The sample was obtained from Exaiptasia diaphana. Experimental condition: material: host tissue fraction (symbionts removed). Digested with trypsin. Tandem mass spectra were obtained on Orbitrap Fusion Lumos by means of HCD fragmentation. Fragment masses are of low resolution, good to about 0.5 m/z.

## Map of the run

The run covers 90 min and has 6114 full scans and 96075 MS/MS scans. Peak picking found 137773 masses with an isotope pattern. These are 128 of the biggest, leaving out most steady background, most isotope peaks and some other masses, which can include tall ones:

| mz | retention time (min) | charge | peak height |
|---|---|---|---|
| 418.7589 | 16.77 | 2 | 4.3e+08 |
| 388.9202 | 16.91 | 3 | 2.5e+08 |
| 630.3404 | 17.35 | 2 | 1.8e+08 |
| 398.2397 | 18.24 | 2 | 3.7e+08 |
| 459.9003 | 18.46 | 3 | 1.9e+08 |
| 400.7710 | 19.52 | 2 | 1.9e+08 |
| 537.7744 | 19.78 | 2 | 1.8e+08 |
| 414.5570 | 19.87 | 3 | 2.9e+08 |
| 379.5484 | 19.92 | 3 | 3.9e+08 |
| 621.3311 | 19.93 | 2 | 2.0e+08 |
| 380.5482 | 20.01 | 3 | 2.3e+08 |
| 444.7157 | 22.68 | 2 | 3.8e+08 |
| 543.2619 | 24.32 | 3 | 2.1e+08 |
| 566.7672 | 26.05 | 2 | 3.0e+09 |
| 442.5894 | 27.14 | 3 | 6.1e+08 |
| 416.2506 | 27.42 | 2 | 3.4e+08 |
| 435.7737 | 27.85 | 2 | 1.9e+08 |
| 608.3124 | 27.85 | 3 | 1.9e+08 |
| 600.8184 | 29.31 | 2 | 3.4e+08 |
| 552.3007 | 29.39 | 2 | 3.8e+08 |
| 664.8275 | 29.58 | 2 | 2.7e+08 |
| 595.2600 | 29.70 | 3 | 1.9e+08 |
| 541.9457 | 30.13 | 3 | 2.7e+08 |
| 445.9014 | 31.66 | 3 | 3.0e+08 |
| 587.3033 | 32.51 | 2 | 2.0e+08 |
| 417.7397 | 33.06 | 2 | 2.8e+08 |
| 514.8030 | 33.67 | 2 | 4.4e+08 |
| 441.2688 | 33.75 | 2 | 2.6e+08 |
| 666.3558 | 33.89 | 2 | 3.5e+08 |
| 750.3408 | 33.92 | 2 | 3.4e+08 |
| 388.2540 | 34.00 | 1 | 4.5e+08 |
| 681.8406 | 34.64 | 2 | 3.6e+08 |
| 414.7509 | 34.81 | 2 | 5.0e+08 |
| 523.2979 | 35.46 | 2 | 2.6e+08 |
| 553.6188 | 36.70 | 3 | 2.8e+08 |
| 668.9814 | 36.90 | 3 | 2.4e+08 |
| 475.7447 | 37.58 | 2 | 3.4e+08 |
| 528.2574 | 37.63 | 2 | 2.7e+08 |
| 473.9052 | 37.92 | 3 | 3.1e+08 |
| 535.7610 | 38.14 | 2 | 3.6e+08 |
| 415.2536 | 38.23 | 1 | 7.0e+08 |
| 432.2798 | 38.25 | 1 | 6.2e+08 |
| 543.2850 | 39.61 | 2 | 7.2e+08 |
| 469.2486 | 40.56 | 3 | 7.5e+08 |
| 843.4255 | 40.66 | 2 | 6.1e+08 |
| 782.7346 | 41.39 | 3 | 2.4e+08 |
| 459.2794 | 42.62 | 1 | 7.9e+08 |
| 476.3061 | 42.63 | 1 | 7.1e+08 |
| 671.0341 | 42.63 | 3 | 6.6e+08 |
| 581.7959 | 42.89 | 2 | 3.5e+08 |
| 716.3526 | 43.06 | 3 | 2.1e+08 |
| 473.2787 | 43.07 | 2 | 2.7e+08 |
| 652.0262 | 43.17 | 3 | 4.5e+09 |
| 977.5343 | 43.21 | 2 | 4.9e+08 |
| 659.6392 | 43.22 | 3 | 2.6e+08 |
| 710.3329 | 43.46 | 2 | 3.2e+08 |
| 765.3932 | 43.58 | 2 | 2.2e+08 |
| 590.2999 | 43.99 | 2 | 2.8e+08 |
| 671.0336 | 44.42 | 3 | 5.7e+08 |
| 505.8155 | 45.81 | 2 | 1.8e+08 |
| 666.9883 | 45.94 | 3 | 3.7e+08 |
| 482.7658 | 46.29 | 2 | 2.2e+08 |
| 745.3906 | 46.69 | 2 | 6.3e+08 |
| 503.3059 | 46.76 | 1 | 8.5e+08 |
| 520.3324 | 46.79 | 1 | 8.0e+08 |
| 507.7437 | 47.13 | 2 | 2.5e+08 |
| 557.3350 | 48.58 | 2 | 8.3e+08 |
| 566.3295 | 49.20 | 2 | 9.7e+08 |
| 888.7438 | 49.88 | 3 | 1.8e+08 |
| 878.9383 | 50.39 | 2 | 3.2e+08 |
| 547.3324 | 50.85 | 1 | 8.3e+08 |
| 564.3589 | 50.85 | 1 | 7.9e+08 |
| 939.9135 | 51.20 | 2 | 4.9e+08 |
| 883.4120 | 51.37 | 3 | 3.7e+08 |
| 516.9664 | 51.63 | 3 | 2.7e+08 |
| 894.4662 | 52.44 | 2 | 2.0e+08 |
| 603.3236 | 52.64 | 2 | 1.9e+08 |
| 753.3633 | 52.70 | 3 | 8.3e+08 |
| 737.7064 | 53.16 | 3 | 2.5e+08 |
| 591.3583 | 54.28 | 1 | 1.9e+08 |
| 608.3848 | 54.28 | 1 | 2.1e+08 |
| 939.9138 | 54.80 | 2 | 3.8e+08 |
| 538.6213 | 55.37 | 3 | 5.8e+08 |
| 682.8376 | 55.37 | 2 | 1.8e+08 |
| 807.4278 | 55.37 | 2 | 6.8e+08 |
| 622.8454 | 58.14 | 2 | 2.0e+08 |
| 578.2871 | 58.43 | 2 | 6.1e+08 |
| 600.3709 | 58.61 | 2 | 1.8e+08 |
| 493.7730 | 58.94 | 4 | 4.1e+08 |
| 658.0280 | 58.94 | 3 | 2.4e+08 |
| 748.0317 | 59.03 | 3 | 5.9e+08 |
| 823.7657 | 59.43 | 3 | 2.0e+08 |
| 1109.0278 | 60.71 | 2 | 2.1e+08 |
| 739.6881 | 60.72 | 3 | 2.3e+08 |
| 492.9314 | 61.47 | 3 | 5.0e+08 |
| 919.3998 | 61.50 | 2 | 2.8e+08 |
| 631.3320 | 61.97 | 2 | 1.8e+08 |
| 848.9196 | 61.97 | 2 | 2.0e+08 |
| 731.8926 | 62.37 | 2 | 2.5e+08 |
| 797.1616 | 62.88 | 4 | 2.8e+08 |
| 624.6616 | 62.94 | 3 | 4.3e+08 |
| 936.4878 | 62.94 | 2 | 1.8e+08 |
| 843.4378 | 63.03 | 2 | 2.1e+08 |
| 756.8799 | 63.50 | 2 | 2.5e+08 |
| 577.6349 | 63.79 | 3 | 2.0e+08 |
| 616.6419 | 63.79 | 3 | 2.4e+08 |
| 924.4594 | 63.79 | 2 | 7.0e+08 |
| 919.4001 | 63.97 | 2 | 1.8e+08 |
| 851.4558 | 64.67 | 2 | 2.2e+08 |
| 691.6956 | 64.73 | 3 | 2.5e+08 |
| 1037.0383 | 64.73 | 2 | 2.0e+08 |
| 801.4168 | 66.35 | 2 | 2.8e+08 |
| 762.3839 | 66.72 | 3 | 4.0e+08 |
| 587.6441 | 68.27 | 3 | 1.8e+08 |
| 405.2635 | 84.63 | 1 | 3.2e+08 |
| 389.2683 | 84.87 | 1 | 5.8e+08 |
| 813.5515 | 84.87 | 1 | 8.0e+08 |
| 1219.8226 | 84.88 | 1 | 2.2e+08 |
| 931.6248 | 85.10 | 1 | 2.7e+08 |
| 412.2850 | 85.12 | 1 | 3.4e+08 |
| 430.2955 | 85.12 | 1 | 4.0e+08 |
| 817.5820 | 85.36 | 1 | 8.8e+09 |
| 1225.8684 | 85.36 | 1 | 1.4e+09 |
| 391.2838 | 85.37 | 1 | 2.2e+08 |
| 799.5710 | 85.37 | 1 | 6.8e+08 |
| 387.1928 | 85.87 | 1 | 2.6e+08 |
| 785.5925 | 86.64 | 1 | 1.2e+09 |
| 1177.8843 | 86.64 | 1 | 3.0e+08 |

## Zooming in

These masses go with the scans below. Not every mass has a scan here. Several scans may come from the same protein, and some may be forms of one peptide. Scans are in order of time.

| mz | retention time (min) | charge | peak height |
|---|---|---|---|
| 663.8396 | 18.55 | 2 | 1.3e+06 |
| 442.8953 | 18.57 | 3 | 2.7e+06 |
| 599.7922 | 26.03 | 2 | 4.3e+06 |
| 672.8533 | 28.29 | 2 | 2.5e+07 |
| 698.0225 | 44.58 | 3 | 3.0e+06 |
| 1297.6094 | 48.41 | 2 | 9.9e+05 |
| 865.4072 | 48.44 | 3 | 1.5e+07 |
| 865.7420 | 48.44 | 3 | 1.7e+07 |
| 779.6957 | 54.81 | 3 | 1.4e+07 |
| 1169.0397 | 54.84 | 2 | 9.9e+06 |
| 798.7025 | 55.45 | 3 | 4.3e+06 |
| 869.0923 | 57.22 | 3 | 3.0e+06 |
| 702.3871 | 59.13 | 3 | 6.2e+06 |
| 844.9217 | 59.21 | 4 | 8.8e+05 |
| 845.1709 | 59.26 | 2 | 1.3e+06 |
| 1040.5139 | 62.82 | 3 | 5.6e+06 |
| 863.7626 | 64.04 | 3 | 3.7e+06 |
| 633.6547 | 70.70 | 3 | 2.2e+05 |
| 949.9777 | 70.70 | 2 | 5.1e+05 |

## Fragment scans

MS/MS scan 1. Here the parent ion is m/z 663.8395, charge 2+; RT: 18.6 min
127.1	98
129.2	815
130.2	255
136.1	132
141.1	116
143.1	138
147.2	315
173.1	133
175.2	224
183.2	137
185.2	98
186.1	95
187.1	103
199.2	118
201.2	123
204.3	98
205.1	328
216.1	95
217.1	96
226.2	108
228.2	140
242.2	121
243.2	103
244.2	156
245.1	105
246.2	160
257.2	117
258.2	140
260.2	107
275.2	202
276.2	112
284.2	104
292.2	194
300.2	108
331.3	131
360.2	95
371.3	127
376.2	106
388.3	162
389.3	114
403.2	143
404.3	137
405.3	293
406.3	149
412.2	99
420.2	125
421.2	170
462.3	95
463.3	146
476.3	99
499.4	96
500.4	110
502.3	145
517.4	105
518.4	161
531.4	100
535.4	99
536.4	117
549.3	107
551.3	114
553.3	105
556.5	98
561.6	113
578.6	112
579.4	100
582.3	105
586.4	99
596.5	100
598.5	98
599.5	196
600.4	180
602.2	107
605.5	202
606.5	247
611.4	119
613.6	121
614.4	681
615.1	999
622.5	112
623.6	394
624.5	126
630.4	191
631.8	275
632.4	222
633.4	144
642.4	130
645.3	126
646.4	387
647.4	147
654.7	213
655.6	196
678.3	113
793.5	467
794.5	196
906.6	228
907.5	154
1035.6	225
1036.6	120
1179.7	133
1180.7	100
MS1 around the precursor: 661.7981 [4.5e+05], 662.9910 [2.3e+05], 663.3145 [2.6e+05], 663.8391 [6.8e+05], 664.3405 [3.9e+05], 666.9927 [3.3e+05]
Leading candidate: M[Oxidation]GSEIYQNLKK (confidence 0.99)
Assigned peaks: 129.2 [y1-H2O], 793.5 [y6], 205.1 [b2], 147.2 [y1], 906.6 [y7], 1035.6 [y8], 275.2 [y2], 794.5 [y6 isotope], 292.2 [b3], 630.4 [y5], 421.2 [b4], 388.3 [y3], 907.5 [y7 isotope], 502.3 [y4], 403.2 [b4-H2O], 258.2 [y2-NH3], 1179.7 [y10], 136.1 [imm. Y], 1036.6 [y8 isotope], 187.1 [b2-H2O]

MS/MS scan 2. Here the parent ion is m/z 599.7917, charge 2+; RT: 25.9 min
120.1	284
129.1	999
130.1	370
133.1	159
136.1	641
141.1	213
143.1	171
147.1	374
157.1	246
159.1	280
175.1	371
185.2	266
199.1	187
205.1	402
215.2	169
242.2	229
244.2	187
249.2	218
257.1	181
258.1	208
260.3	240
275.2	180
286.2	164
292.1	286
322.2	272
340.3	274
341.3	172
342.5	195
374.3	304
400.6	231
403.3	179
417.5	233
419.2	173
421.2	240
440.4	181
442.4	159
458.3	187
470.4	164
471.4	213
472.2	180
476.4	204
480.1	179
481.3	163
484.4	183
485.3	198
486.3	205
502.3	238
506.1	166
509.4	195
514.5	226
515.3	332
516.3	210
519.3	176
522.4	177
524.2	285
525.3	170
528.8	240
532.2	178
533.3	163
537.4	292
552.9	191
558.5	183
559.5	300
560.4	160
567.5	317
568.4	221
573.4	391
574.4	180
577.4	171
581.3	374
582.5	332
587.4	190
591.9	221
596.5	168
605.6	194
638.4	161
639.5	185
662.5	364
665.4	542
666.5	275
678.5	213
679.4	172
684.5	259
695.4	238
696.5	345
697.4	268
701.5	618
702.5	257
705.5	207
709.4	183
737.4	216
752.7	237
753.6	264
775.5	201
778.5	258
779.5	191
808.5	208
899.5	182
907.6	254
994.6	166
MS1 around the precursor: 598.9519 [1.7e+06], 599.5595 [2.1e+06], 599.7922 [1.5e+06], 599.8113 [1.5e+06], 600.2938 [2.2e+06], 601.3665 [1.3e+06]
Compared with scan 1, the neutral mass is about 128.10 Da lighter. Shared peaks include scan 1's b2, b3, b4 and y1. Shifted by that mass: scan 1's y3 to 260.3 (y2 here), y4 to 374.3 (y3 here), y5 to 502.3 (y4 here), y6 to 665.4 (y5 here), y7 to 778.5 (y6 here).
Leading candidate: M[Oxidation]GSEIYQNLK (confidence 0.99)
Assigned peaks: 129.1 [y1-H2O], 136.1 [imm. Y], 665.4 [y5], 205.1 [b2], 147.1 [y1], 374.3 [y3], 292.1 [b3], 120.1 [a1], 666.5 [y5 isotope], 778.5 [y6], 907.6 [y7], 260.3 [y2], 421.2 [b4], 502.3 [y4], 242.2 [y2-H2O], 485.3 [y4-NH3], 994.6 [y8]

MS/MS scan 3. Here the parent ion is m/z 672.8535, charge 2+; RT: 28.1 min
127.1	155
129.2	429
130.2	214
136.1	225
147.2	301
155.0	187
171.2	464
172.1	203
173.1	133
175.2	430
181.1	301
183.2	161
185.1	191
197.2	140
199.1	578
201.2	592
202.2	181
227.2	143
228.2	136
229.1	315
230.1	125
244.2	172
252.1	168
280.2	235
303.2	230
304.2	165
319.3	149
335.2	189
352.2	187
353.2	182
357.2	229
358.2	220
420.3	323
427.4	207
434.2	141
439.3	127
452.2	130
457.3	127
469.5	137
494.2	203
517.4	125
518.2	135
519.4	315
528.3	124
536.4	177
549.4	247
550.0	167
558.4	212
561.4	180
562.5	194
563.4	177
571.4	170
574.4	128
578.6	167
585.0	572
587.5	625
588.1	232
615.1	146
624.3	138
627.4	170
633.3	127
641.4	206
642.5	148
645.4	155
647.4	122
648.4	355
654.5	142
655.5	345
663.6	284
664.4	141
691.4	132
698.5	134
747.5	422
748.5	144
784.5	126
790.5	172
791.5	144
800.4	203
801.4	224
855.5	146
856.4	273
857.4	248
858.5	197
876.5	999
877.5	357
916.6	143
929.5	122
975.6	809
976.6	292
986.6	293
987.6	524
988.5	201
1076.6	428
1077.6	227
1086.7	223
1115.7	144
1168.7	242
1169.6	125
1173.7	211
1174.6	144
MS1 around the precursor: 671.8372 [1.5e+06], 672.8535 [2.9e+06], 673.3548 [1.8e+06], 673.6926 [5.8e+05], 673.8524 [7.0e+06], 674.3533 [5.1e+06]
Leading candidate: GNPTVEVEVTTAK (confidence 0.99)
Assigned peaks: 876.5 [y8], 975.6 [y9], 587.5 [y11 2+], 201.2 [y2-NH3], 129.2 [y1-H2O], 1076.6 [y10], 747.5 [y7], 877.5 [y8 isotope], 648.4 [y6], 420.3 [y4], 519.4 [y5], 147.2 [y1], 976.6 [y9 isotope], 1077.6 [y10 isotope], 1173.7 [y11], 172.1 [b2], 155.0 [b2-NH3], 352.2 [b4-H2O], 252.1 [b3-NH3], 319.3 [y3], 748.5 [y7 isotope], 1174.6 [y11 isotope], 452.2 [b5-NH3]

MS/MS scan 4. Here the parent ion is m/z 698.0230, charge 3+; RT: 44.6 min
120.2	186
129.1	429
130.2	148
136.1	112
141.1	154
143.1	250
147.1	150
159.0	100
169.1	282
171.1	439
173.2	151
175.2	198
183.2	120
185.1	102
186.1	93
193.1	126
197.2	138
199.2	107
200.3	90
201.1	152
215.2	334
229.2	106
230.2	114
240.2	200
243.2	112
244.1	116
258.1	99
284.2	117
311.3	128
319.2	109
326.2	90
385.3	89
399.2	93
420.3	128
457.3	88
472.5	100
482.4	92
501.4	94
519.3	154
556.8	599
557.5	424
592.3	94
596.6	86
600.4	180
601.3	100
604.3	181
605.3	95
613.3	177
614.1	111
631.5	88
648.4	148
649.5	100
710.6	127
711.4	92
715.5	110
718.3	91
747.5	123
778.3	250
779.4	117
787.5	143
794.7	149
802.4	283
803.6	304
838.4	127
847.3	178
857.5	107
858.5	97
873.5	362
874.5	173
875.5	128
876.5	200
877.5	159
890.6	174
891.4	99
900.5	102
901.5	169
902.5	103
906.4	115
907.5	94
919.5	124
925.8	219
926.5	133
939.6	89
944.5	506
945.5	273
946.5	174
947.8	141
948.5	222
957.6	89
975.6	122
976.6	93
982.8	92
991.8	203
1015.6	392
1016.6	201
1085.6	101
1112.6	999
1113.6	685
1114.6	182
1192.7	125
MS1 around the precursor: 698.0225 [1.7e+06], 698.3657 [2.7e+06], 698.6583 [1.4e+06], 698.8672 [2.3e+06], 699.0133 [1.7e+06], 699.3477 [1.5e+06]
Against scan 3, the neutral mass is about 747.35 Da heavier. Shared peaks include that scan's y1, y3, y4, y5, y6, y7, y8 and y9. Moved by the same mass: scan 3's b2 to 919.5 (b8 here).
Leading candidate: EIFDSRGNPTVEVEVTTAK (confidence 0.99)
Assigned peaks: 129.1 [y1-H2O], 215.2 [a2], 925.8 [y17 2+], 876.5 [y8], 120.2 [imm. F], 519.3 [y5], 147.1 [y1], 794.7 [y15 2+], 648.4 [y6], 787.5 [b14 2+ or b7-H2O], 420.3 [y4], 919.5 [b8], 747.5 [y7], 975.6 [y9], 243.2 [b2], 319.2 [y3], 592.3 [b5], 976.6 [y9 isotope]

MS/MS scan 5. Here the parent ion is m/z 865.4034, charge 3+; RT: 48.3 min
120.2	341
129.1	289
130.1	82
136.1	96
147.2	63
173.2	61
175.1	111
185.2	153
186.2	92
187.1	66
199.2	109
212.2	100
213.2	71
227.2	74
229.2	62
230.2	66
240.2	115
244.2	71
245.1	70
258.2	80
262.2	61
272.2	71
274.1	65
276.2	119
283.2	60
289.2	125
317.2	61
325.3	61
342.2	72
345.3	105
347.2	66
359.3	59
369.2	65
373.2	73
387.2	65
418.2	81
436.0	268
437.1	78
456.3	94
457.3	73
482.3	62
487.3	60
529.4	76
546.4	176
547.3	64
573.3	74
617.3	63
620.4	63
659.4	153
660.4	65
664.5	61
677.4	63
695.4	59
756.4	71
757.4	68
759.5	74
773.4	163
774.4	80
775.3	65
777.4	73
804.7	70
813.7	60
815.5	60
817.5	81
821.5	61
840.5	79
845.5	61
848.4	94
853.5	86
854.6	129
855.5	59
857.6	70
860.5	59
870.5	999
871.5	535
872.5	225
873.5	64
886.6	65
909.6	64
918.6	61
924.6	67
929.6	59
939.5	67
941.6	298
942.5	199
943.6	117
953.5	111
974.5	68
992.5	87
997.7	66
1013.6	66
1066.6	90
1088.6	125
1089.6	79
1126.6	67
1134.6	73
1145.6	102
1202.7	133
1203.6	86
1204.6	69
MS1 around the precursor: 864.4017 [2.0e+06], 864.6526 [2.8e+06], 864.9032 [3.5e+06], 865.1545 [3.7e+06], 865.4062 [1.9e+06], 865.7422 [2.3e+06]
Leading candidate: EKYGIDATNVGDEGGFAPNIQENR (confidence 0.90)
Assigned peaks: 870.5 [y7], 871.5 [y7 isotope], 120.2 [imm. F], 941.6 [y8], 436.0 [y7 2+], 942.5 [y8 isotope], 546.4 [y4 or b10 2+], 773.4 [y6], 659.4 [y5], 1202.7 [y11], 289.2 [y2], 1088.6 [y9], 175.1 [y1], 1145.6 [y10], 136.1 [imm. Y], 992.5 [b9], 1203.6 [y11 isotope], 853.5 [y7-NH3], 418.2 [y3], 258.2 [b2], 774.4 [y6 isotope], 1089.6 [y9 isotope], 759.5 [b7-H2O], 777.4 [b7], 272.2 [y2-NH3], 756.4 [y6-NH3], 230.2 [a2], 660.4 [y5 isotope], 909.6 [y17 2+], 860.5 [b8-H2O]

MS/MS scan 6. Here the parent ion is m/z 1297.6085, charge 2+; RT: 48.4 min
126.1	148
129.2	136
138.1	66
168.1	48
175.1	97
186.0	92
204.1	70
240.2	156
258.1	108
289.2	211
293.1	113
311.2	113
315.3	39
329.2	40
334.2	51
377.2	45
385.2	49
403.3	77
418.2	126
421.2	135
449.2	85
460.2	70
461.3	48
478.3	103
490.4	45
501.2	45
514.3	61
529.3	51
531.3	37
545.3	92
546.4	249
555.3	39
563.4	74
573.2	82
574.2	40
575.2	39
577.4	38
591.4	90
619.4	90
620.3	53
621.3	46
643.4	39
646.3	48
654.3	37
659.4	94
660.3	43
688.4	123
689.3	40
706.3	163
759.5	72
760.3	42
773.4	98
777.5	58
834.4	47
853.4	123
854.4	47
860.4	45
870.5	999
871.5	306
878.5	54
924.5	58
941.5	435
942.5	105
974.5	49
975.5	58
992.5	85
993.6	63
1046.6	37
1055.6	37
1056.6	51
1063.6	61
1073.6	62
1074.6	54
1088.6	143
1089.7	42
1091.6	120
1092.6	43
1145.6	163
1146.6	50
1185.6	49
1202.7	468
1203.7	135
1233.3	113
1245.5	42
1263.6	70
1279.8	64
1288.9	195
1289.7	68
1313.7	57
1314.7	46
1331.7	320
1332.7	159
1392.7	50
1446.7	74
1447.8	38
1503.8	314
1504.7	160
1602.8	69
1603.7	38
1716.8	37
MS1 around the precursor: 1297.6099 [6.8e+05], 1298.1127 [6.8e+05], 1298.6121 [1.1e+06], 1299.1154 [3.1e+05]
The same neutral mass as scan 5, in a different charge state and at about the same time. Shared peaks include that scan's y3, y5, y6, y7, y8, y9, y10 and y11.
Leading candidate: EKYGIDATNVGDEGGFAPNIQENR (confidence 0.99)
Assigned peaks: 870.5 [y7], 1202.7 [y11], 941.5 [y8], 1331.7 [y12], 1503.8 [y14], 871.5 [y7 isotope], 546.4 [y4], 289.2 [y2], 1288.9 [parent-H2O 2+], 1145.6 [y10], 706.3 [b6], 1504.7 [y14 isotope], 1332.7 [y12 isotope], 240.2 [b2-H2O], 1088.6 [y9], 1203.7 [y11 isotope], 421.2 [b3], 418.2 [y3], 853.4 [y7-NH3], 688.4 [b6-H2O], 1091.6 [b10], 1233.3 [y23 2+], 258.1 [b2], 942.5 [y8 isotope], 478.3 [b4], 773.4 [y6], 175.1 [y1], 659.4 [y5], 591.4 [b5], 992.5 [b9], 573.2 [b5-H2O], 403.3 [b3-H2O], 563.4 [a5], 1446.7 [y13], 759.5 [b7-H2O], 1263.6 [b12], 460.2 [b4-H2O], 1602.8 [y15], 993.6 [b9 isotope], 1073.6 [b10-H2O], 1063.6 [a10], 777.5 [b7], 924.5 [y8-NH3], 975.5 [b9-NH3], 1313.7 [y12-H2O], 878.5 [b8], 529.3 [y4-NH3], 1146.6 [y10 isotope], 1392.7 [b13], 974.5 [b9-H2O], 1185.6 [y11-NH3], 854.4 [y7-NH3 isotope], 860.4 [b8-H2O], 1092.6 [b10 isotope], 660.3 [y5 isotope], 1245.5 [b12-H2O], 1089.7 [y9 isotope], 574.2 [b5-H2O isotope], 1603.7 [y15 isotope], 1447.8 [y13 isotope], 1716.8 [y16]

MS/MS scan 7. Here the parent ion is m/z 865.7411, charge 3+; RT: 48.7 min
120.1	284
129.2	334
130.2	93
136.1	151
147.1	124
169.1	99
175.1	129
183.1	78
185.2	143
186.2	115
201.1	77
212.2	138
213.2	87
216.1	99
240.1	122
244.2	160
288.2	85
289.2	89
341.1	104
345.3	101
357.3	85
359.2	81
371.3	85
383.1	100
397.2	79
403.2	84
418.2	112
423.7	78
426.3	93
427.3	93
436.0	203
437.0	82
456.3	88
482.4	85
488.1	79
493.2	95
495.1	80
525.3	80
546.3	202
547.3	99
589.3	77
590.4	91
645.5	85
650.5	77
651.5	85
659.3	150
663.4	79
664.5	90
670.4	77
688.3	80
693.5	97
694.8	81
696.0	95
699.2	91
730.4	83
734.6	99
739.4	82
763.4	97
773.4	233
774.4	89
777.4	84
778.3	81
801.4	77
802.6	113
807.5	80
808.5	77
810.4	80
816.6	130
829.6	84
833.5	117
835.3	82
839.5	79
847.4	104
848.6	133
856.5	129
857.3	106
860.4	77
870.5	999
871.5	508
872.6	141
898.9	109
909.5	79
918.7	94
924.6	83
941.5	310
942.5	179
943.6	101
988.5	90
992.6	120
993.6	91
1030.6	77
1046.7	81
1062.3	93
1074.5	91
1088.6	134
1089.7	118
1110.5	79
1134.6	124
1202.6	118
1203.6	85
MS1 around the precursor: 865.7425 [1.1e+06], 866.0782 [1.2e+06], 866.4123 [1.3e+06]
Leading candidate: EKYGIDATNVGDEGGFAPNIQENR picked at isotope +1 (confidence 0.99)
Assigned peaks: 870.5 [y7], 871.5 [y7 isotope], 941.5 [y8], 120.1 [imm. F], 773.4 [y6], 546.3 [y4], 942.5 [y8 isotope], 136.1 [imm. Y], 659.3 [y5], 1088.6 [y9], 175.1 [y1], 992.6 [b9], 1202.6 [y11], 418.2 [y3], 547.3 [y4 isotope], 993.6 [b9 isotope], 1074.5 [b10-NH3], 289.2 [y2], 774.4 [y6 isotope], 1203.6 [y11 isotope], 403.2 [b3-H2O], 777.4 [b7], 909.5 [y17 2+], 860.4 [b8-H2O]

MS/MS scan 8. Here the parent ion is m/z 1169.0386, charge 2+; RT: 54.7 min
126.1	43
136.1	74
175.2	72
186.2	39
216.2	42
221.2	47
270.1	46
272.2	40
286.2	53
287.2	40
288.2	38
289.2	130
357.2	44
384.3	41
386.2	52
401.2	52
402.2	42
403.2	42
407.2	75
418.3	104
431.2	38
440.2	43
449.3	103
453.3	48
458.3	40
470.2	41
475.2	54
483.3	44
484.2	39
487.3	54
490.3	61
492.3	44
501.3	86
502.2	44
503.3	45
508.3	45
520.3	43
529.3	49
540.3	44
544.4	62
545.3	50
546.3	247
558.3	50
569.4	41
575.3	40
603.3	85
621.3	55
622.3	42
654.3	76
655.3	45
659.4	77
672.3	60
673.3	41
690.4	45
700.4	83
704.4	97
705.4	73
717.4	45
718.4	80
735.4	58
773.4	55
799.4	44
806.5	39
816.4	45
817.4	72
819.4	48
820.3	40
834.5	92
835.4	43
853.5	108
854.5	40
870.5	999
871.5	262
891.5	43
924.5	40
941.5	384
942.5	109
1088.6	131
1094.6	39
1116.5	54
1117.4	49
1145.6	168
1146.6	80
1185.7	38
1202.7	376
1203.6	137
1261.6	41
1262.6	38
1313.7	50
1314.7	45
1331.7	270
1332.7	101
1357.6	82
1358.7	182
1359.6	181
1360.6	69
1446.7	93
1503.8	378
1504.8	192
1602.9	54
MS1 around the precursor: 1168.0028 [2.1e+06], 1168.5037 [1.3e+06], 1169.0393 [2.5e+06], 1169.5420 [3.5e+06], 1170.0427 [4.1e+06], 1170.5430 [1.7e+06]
Against scan 5, this peptide measures about 257.13 Da lighter. Shared peaks include that scan's y3, y5, y6, y7, y8, y9, y10 and y11. Shifted by that mass: that scan's b7 to 520.3 (b5 here), b9 to 735.4 (b7 here).
Leading candidate: YGIDATNVGDEGGFAPNIQENR (confidence 0.99)
Assigned peaks: 870.5 [y7], 941.5 [y8], 1503.8 [y14], 1202.7 [y11], 1331.7 [y12], 871.5 [y7 isotope], 546.3 [y4], 1504.8 [y14 isotope], 1145.6 [y10], 1203.6 [y11 isotope], 1088.6 [y9], 289.2 [y2], 942.5 [y8 isotope], 853.5 [y7-NH3], 418.3 [y3], 449.3 [b4], 1332.7 [y12 isotope], 1446.7 [y13], 834.5 [b8], 603.3 [b6-H2O], 718.4 [b7-NH3], 1146.6 [y10 isotope], 659.4 [y5], 817.4 [b8-NH3], 175.2 [y1], 735.4 [b7], 773.4 [y6], 621.3 [b6], 1602.9 [y15], 401.2 [y3-NH3], 1313.7 [y12-H2O], 529.3 [y4-NH3], 221.2 [b2], 816.4 [b8-H2O], 717.4 [b7-H2O], 492.3 [a5], 520.3 [b5], 891.5 [b9], 835.4 [b8 isotope], 854.5 [y7-NH3 isotope], 924.5 [y8-NH3], 272.2 [y2-NH3], 806.5 [a8], 431.2 [b4-H2O], 1185.7 [y11-NH3]

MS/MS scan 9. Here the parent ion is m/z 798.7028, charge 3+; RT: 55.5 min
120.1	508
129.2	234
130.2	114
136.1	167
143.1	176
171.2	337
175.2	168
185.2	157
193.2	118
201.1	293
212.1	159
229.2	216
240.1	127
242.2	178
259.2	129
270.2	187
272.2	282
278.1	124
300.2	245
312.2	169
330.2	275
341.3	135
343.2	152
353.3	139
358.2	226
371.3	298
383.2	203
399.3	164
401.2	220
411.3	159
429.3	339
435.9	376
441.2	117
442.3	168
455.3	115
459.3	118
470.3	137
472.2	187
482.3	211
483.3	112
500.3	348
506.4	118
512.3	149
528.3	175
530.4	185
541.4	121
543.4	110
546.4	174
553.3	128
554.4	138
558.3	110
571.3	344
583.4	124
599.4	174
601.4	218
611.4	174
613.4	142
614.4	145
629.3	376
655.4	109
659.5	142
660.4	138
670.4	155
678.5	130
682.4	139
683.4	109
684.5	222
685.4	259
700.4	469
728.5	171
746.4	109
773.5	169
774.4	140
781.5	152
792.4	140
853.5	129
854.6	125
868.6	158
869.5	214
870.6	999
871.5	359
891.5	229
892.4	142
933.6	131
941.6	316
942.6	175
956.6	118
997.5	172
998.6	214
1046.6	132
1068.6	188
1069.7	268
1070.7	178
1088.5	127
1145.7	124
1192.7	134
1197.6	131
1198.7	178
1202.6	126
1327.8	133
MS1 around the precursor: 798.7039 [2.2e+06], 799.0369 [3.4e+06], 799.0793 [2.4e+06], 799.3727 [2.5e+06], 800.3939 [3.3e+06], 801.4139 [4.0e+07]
Compared with scan 8, the neutral mass is about 57.02 Da heavier. Recurring here: that scan's y4, y5, y6, y7, y8, y9, y10 and y11. Shifted by that mass: that scan's b2 to 278.1, b4 to 506.4, b6 to 678.5, b7 to 792.4, b8 to 891.5.
Leading candidate: [Carbamidomethyl]-YGIDATNVGDEGGFAPNIQENR (confidence 0.70); else another sequence or form (confidence 0.30)
Assigned peaks: 870.6 [y7], 120.1 [imm. F], 435.9 [y7 2+], 871.5 [y7 isotope], 941.6 [y8], 272.2 [y2-NH3], 891.5 [b8], 401.2 [y3-NH3], 528.3 [y4-H2O], 942.6 [y8 isotope], 546.4 [y4], 773.5 [y6], 175.2 [y1], 136.1 [imm. Y], 868.6 [b17 2+], 659.5 [y5], 892.4 [b8 isotope], 792.4 [b7], 1192.7 [b11], 678.5 [b6], 853.5 [y7-NH3], 1088.5 [y9], 1202.6 [y11], 1145.7 [y10], 278.1 [b2], 506.4 [b4], 193.2 [a1]

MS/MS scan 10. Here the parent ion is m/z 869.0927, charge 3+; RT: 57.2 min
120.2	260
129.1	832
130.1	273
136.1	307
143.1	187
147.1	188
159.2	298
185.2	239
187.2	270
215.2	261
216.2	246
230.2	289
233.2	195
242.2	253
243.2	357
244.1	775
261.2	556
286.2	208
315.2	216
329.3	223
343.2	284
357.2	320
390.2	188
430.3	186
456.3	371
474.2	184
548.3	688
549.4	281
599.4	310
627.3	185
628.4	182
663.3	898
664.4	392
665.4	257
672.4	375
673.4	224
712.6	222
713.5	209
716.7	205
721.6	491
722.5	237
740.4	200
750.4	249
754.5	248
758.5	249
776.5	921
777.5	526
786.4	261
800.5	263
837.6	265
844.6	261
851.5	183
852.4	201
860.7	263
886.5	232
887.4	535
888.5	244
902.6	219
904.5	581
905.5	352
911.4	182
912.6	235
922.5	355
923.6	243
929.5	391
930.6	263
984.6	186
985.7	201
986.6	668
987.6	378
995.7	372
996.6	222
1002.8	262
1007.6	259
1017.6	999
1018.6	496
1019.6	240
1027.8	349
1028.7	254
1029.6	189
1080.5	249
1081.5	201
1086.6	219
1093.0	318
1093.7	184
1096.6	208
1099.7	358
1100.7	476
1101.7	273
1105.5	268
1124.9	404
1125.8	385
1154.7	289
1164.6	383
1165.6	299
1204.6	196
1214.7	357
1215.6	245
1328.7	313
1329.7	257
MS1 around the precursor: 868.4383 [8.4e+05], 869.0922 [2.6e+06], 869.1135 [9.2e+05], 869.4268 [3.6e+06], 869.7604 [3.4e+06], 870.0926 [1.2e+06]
Leading candidate: KLDVTDQEGIDNLM[Oxidation]LQIDGTENK (confidence 0.99)
Assigned peaks: 1017.6 [y9], 776.5 [y7], 663.3 [y6], 129.1 [y1-H2O], 548.3 [y5], 986.6 [b9], 904.5 [y8], 261.2 [y2], 777.5 [y7 isotope], 1018.6 [y9 isotope], 721.6 [b13 2+], 1124.9 [y20 2+], 664.4 [y6 isotope], 929.5 [b8], 1164.6 [y10], 987.6 [b9 isotope], 672.4 [b6], 456.3 [b4], 1099.7 [b10], 1214.7 [b11], 243.2 [y2-H2O], 905.5 [y8 isotope], 357.2 [b3], 1328.7 [b12], 1165.6 [y10 isotope], 549.4 [y5 isotope], 800.5 [b7], 930.6 [b8 isotope], 1329.7 [b12 isotope], 242.2 [b2], 758.5 [y7-H2O], 1215.6 [b11 isotope], 886.5 [y8-H2O], 329.3 [a3], 147.1 [y1], 390.2 [y3], 851.5 [b15 2+]

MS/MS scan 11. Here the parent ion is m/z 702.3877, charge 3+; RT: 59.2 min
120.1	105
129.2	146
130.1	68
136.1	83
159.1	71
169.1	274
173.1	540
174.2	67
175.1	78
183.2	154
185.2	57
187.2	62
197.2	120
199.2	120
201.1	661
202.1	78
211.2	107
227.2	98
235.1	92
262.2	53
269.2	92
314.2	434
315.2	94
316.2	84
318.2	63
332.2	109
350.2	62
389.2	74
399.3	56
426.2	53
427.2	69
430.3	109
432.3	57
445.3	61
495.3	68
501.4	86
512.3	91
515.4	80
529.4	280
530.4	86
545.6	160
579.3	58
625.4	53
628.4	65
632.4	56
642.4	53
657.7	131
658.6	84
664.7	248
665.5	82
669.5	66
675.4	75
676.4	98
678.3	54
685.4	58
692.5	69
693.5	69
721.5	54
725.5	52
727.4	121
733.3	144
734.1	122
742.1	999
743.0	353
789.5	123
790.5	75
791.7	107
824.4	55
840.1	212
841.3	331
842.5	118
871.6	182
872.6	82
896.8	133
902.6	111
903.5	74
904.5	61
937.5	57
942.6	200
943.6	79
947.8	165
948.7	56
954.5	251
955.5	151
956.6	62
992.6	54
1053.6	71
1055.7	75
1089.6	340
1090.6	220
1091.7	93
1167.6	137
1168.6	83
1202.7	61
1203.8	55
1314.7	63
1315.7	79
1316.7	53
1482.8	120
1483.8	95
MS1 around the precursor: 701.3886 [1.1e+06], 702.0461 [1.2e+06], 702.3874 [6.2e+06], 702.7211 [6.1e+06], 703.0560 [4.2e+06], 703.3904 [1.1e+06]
Leading candidate: TVILPVPAFNVINGGSHAGNK (confidence 0.99)
Assigned peaks: 742.1 [y15 2+], 201.1 [b2], 173.1 [a2], 314.2 [b3], 841.3 [y9], 954.5 [y10], 840.1 [y17 2+], 183.2 [b2-H2O], 955.5 [y10 isotope], 129.2 [y1-H2O], 1167.6 [y12], 896.8 [y18 2+], 657.7 [y13 2+], 727.4 [y8], 1482.8 [y15], 842.5 [y9 isotope], 791.7 [y16 2+ or b8], 120.1 [imm. F], 1483.8 [y15 isotope], 1168.6 [y12 isotope], 389.2 [y4], 1053.6 [y11], 427.2 [b4], 693.5 [y14 2+], 692.5 [a7], 318.2 [y3], 1314.7 [y13], 937.5 [y10-NH3], 399.3 [a4], 824.4 [y9-NH3]

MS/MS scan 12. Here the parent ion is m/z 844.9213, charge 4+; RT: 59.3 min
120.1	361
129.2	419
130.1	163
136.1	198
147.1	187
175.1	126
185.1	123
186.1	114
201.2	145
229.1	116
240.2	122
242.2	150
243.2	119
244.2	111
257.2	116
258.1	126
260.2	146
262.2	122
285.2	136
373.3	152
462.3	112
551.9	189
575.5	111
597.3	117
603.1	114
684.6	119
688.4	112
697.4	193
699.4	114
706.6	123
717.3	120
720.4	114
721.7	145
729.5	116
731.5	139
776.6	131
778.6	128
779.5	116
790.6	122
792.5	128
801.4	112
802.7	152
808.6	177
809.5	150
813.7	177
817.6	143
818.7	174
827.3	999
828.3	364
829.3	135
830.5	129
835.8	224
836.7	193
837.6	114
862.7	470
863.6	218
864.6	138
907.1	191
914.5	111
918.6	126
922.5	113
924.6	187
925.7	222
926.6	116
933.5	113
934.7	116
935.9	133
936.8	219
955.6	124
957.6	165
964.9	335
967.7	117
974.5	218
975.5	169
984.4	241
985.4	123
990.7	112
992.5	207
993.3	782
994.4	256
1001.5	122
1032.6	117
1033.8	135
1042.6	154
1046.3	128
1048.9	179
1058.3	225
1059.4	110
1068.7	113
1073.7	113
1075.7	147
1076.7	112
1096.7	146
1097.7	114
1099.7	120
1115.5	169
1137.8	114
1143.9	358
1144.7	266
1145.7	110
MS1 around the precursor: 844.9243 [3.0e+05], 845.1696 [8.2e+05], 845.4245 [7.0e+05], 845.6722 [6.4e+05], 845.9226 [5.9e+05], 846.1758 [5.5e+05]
Compared with scan 6, this peptide measures about 782.45 Da heavier. The peaks in common include scan 6's b2 and b9. Moved by the same mass: that scan's y1 to 957.6 (y8 here).
Leading candidate: EKYGIDATNVGDEGGFAPNIQENREGLELLK (confidence 0.99)
Assigned peaks: 827.3 [b16 2+ or y14 2+], 993.3 [y18 2+], 862.7 [y15 2+], 129.2 [y1-H2O], 120.1 [imm. F], 1143.9 [y21 2+], 964.9 [y17 2+], 974.5 [b9-H2O], 992.5 [b9], 136.1 [imm. Y], 147.1 [y1], 975.5 [b9-H2O isotope], 957.6 [y8], 373.3 [y3], 260.2 [y2], 935.9 [y16 2+], 258.1 [b2], 801.4 [y7]

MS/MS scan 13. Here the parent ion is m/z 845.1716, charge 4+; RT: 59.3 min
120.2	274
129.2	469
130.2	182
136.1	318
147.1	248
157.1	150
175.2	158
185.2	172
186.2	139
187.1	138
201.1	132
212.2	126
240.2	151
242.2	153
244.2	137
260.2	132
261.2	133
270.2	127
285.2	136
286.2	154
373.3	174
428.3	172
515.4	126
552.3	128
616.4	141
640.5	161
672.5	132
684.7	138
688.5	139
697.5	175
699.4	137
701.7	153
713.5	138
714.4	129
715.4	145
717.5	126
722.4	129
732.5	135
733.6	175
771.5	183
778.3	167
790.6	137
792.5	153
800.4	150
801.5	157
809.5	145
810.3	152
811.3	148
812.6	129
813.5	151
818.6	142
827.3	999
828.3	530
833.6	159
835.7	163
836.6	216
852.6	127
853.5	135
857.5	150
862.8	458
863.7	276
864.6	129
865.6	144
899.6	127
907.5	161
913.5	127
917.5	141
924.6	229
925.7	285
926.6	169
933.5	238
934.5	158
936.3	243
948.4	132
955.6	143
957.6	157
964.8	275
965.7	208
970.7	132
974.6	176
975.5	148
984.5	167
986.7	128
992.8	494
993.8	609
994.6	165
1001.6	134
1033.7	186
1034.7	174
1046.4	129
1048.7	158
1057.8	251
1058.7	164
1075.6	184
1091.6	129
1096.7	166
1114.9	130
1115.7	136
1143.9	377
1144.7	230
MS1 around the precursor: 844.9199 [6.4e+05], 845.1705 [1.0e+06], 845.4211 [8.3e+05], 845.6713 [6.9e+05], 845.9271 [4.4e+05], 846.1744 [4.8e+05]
Leading candidate: EKYGIDATNVGDEGGFAPNIQENREGLELLK picked at isotope +1 (confidence 0.80); else EKYGIDATNVGDEGGFAPNIQEN[Deamidated]REGLELLK (confidence 0.10)
Assigned peaks (first sequence): 827.3 [b16 2+ or y14 2+], 992.8 [y18 2+], 129.2 [y1-H2O], 862.8 [y15 2+ or b17 2+], 1143.9 [y21 2+], 136.1 [imm. Y], 964.8 [y17 2+], 120.2 [imm. F], 1057.8 [y19 2+], 147.1 [y1], 936.3 [y16 2+], 373.3 [y3], 801.5 [y7], 957.6 [y8], 242.2 [y2-H2O], 260.2 [y2], 672.5 [y6], 1091.6 [b10]

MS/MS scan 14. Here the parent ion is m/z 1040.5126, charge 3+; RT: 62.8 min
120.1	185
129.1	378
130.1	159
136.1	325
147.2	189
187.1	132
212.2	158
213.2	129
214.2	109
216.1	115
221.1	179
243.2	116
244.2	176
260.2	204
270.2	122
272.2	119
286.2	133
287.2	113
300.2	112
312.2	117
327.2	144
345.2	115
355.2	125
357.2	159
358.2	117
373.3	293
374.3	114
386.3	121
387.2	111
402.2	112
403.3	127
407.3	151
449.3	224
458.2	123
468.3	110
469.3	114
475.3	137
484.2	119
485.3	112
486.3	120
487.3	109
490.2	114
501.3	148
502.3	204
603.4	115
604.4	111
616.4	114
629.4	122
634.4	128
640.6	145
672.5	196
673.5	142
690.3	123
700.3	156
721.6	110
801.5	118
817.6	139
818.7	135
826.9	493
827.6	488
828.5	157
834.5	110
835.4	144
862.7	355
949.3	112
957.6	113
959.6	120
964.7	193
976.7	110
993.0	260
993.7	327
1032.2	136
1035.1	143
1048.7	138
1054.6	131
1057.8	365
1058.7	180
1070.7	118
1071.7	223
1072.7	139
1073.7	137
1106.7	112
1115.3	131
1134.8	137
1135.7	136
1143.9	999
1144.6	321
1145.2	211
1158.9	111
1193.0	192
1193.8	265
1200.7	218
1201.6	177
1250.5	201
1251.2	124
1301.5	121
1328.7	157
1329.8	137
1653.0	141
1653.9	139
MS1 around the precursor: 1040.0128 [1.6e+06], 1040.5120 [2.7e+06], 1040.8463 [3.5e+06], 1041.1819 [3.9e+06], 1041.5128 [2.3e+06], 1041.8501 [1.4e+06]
Against scan 12, the neutral mass is about 257.14 Da lighter. The peaks in common include that scan's y2, y3, y7, y8, y15 2+, y17 2+, y18 2+ and y21 2+.
Leading candidate: YGIDATNVGDEGGFAPNIQENREGLELLK (confidence 0.99)
Assigned peaks: 1143.9 [y21 2+], 826.9 [y14 2+], 129.1 [y1-H2O], 1057.8 [y19 2+], 862.7 [y15 2+], 136.1 [imm. Y], 373.3 [y3], 993.0 [y18 2+], 449.3 [b4], 1071.7 [y9], 1200.7 [y10], 260.2 [y2], 502.3 [y4], 1250.5 [y23 2+], 672.5 [y6], 964.7 [y17 2+], 147.2 [y1], 120.1 [imm. F], 221.1 [b2], 1201.6 [y10 isotope], 1328.7 [y11], 1653.0 [y14], 1072.7 [y9 isotope], 1653.9 [y14 isotope], 1329.8 [y11 isotope], 1054.6 [y9-NH3], 1115.3 [y20 2+], 801.5 [y7], 243.2 [y2-NH3], 957.6 [y8], 834.5 [b8], 721.6 [y12 2+]

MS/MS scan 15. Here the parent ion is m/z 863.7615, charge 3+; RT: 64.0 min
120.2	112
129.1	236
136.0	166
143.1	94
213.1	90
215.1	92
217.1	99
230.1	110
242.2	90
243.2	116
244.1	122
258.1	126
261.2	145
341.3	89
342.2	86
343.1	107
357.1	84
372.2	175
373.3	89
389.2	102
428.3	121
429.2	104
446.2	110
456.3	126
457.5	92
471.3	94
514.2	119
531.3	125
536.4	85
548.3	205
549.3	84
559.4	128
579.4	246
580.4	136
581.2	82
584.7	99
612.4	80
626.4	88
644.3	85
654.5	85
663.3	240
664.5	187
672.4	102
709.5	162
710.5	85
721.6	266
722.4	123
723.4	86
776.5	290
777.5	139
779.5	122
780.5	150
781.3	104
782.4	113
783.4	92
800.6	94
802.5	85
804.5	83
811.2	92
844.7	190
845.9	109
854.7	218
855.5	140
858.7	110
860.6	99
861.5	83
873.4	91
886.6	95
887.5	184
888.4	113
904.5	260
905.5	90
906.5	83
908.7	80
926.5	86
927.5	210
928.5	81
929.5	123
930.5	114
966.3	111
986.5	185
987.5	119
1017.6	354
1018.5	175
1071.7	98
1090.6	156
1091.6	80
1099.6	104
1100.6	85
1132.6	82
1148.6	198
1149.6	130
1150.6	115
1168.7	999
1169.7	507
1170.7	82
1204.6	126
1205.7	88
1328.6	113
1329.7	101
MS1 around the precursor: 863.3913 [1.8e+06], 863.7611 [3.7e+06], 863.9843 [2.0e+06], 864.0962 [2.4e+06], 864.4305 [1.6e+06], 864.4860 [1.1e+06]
Against scan 10, this peptide measures about 15.99 Da lighter. Recurring here: that scan's b12, b13 2+, y2, y5, y6, y7, y8 and y9. Moved by the same mass: scan 10's y10 to 1148.6.
Leading candidate: KLDVTDQEGIDNLMLQIDGTENK (confidence 0.99)
Assigned peaks: 1017.6 [y9], 776.5 [y7], 721.6 [b13 2+], 904.5 [y8], 663.3 [y6], 129.1 [y1-H2O], 548.3 [y5], 1148.6 [y10], 986.5 [b9], 887.5 [y8-NH3], 372.2 [y3-H2O], 1018.5 [y9 isotope], 261.2 [y2], 777.5 [y7 isotope], 1149.6 [y10 isotope], 456.3 [b4], 531.3 [y5-NH3], 929.5 [b8], 244.1 [y2-NH3], 428.3 [a4], 987.5 [b9 isotope], 243.2 [y2-H2O], 888.4 [y8-NH3 isotope], 782.4 [b7-H2O], 1328.6 [b12], 1099.6 [b10], 672.4 [b6], 1329.7 [b12 isotope], 242.2 [b2], 905.5 [y8 isotope], 802.5 [y14 2+], 549.3 [y5 isotope]

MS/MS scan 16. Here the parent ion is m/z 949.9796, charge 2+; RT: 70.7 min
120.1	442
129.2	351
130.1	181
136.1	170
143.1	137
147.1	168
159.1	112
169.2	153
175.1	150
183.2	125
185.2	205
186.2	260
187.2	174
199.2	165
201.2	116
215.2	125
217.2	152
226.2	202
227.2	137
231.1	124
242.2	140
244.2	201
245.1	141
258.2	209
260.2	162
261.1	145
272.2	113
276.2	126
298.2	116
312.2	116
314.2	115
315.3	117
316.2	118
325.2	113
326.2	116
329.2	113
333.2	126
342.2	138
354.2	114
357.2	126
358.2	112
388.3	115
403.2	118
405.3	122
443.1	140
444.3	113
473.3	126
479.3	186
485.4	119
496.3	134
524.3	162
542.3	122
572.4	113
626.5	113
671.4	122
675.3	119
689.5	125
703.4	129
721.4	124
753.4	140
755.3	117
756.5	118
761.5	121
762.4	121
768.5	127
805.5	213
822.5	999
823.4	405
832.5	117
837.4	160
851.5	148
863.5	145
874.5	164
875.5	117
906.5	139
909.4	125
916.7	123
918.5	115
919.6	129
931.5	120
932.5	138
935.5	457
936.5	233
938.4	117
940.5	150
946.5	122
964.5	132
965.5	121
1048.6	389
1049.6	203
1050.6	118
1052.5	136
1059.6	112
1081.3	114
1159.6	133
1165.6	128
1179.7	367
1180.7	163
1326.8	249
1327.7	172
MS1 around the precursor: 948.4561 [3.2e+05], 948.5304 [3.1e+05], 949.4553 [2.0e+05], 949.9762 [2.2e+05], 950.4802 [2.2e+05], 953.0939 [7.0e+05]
Leading candidate: LAMQEFMLLPTGASSFR (confidence 0.99)
Assigned peaks: 822.5 [y8], 935.5 [y9], 120.1 [imm. F], 823.4 [y8 isotope], 1048.6 [y10], 1179.7 [y11], 1326.8 [y12], 936.5 [y9 isotope], 185.2 [b2], 1049.6 [y10 isotope], 479.3 [y4-NH3], 1327.7 [y12 isotope], 1180.7 [y11 isotope], 175.1 [y1], 851.5 [b7], 496.3 [y4], 964.5 [b8], 703.4 [b6-NH3], 946.5 [b8-H2O], 316.2 [b3], 298.2 [b3-H2O], 918.5 [y9-NH3], 444.3 [b4], 1059.6 [b9-H2O]

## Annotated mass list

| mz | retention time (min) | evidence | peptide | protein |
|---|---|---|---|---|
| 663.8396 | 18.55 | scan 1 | M[Oxidation]GSEIYQNLKK | Enolase (A0A913XT75) |
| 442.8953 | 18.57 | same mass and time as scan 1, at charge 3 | M[Oxidation]GSEIYQNLKK | Enolase (A0A913XT75) |
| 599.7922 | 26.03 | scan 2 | M[Oxidation]GSEIYQNLK | Enolase (A0A913XT75) |
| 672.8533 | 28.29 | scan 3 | GNPTVEVEVTTAK | Enolase (A0A913XT75) |
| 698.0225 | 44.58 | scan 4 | EIFDSRGNPTVEVEVTTAK | Enolase (A0A913XT75) |
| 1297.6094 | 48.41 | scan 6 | EKYGIDATNVGDEGGFAPNIQENR | Enolase (A0A913XT75) |
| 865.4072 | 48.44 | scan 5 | EKYGIDATNVGDEGGFAPNIQENR | Enolase (A0A913XT75) |
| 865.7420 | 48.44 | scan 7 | EKYGIDATNVGDEGGFAPNIQENR picked at isotope +1 | Enolase (A0A913XT75) |
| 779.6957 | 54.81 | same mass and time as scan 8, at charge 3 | YGIDATNVGDEGGFAPNIQENR | Enolase (A0A913XT75) |
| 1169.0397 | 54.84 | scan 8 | YGIDATNVGDEGGFAPNIQENR | Enolase (A0A913XT75) |
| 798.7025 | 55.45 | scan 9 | [Carbamidomethyl]-YGIDATNVGDEGGFAPNIQENR (uncertain) | Enolase (A0A913XT75), if the peptide is right |
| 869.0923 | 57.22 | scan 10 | KLDVTDQEGIDNLM[Oxidation]LQIDGTENK | Enolase (A0A913XT75) |
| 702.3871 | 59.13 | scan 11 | TVILPVPAFNVINGGSHAGNK | Enolase (A0A913XT75) |
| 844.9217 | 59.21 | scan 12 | EKYGIDATNVGDEGGFAPNIQENREGLELLK | Enolase (A0A913XT75) |
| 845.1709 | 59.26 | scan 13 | EKYGIDATNVGDEGGFAPNIQENREGLELLK picked at isotope +1 (uncertain) | Enolase (A0A913XT75) |
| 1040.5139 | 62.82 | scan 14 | YGIDATNVGDEGGFAPNIQENREGLELLK | Enolase (A0A913XT75) |
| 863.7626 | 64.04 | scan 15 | KLDVTDQEGIDNLMLQIDGTENK | Enolase (A0A913XT75) |
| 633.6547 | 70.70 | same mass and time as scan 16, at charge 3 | LAMQEFMLLPTGASSFR | Enolase (A0A913XT75) |
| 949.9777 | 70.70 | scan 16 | LAMQEFMLLPTGASSFR | Enolase (A0A913XT75) |

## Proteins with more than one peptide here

- Scans 1, 2, 3, 4, 5, 6, 7, 8, 10, 11, 12, 13, 14, 15 and 16: 11 peptides of Enolase (A0A913XT75). These scans cover residues 54-72, 125-147, 186-223, 228-238 and 242-272 of its 478 residues. Scan 9 may belong here too.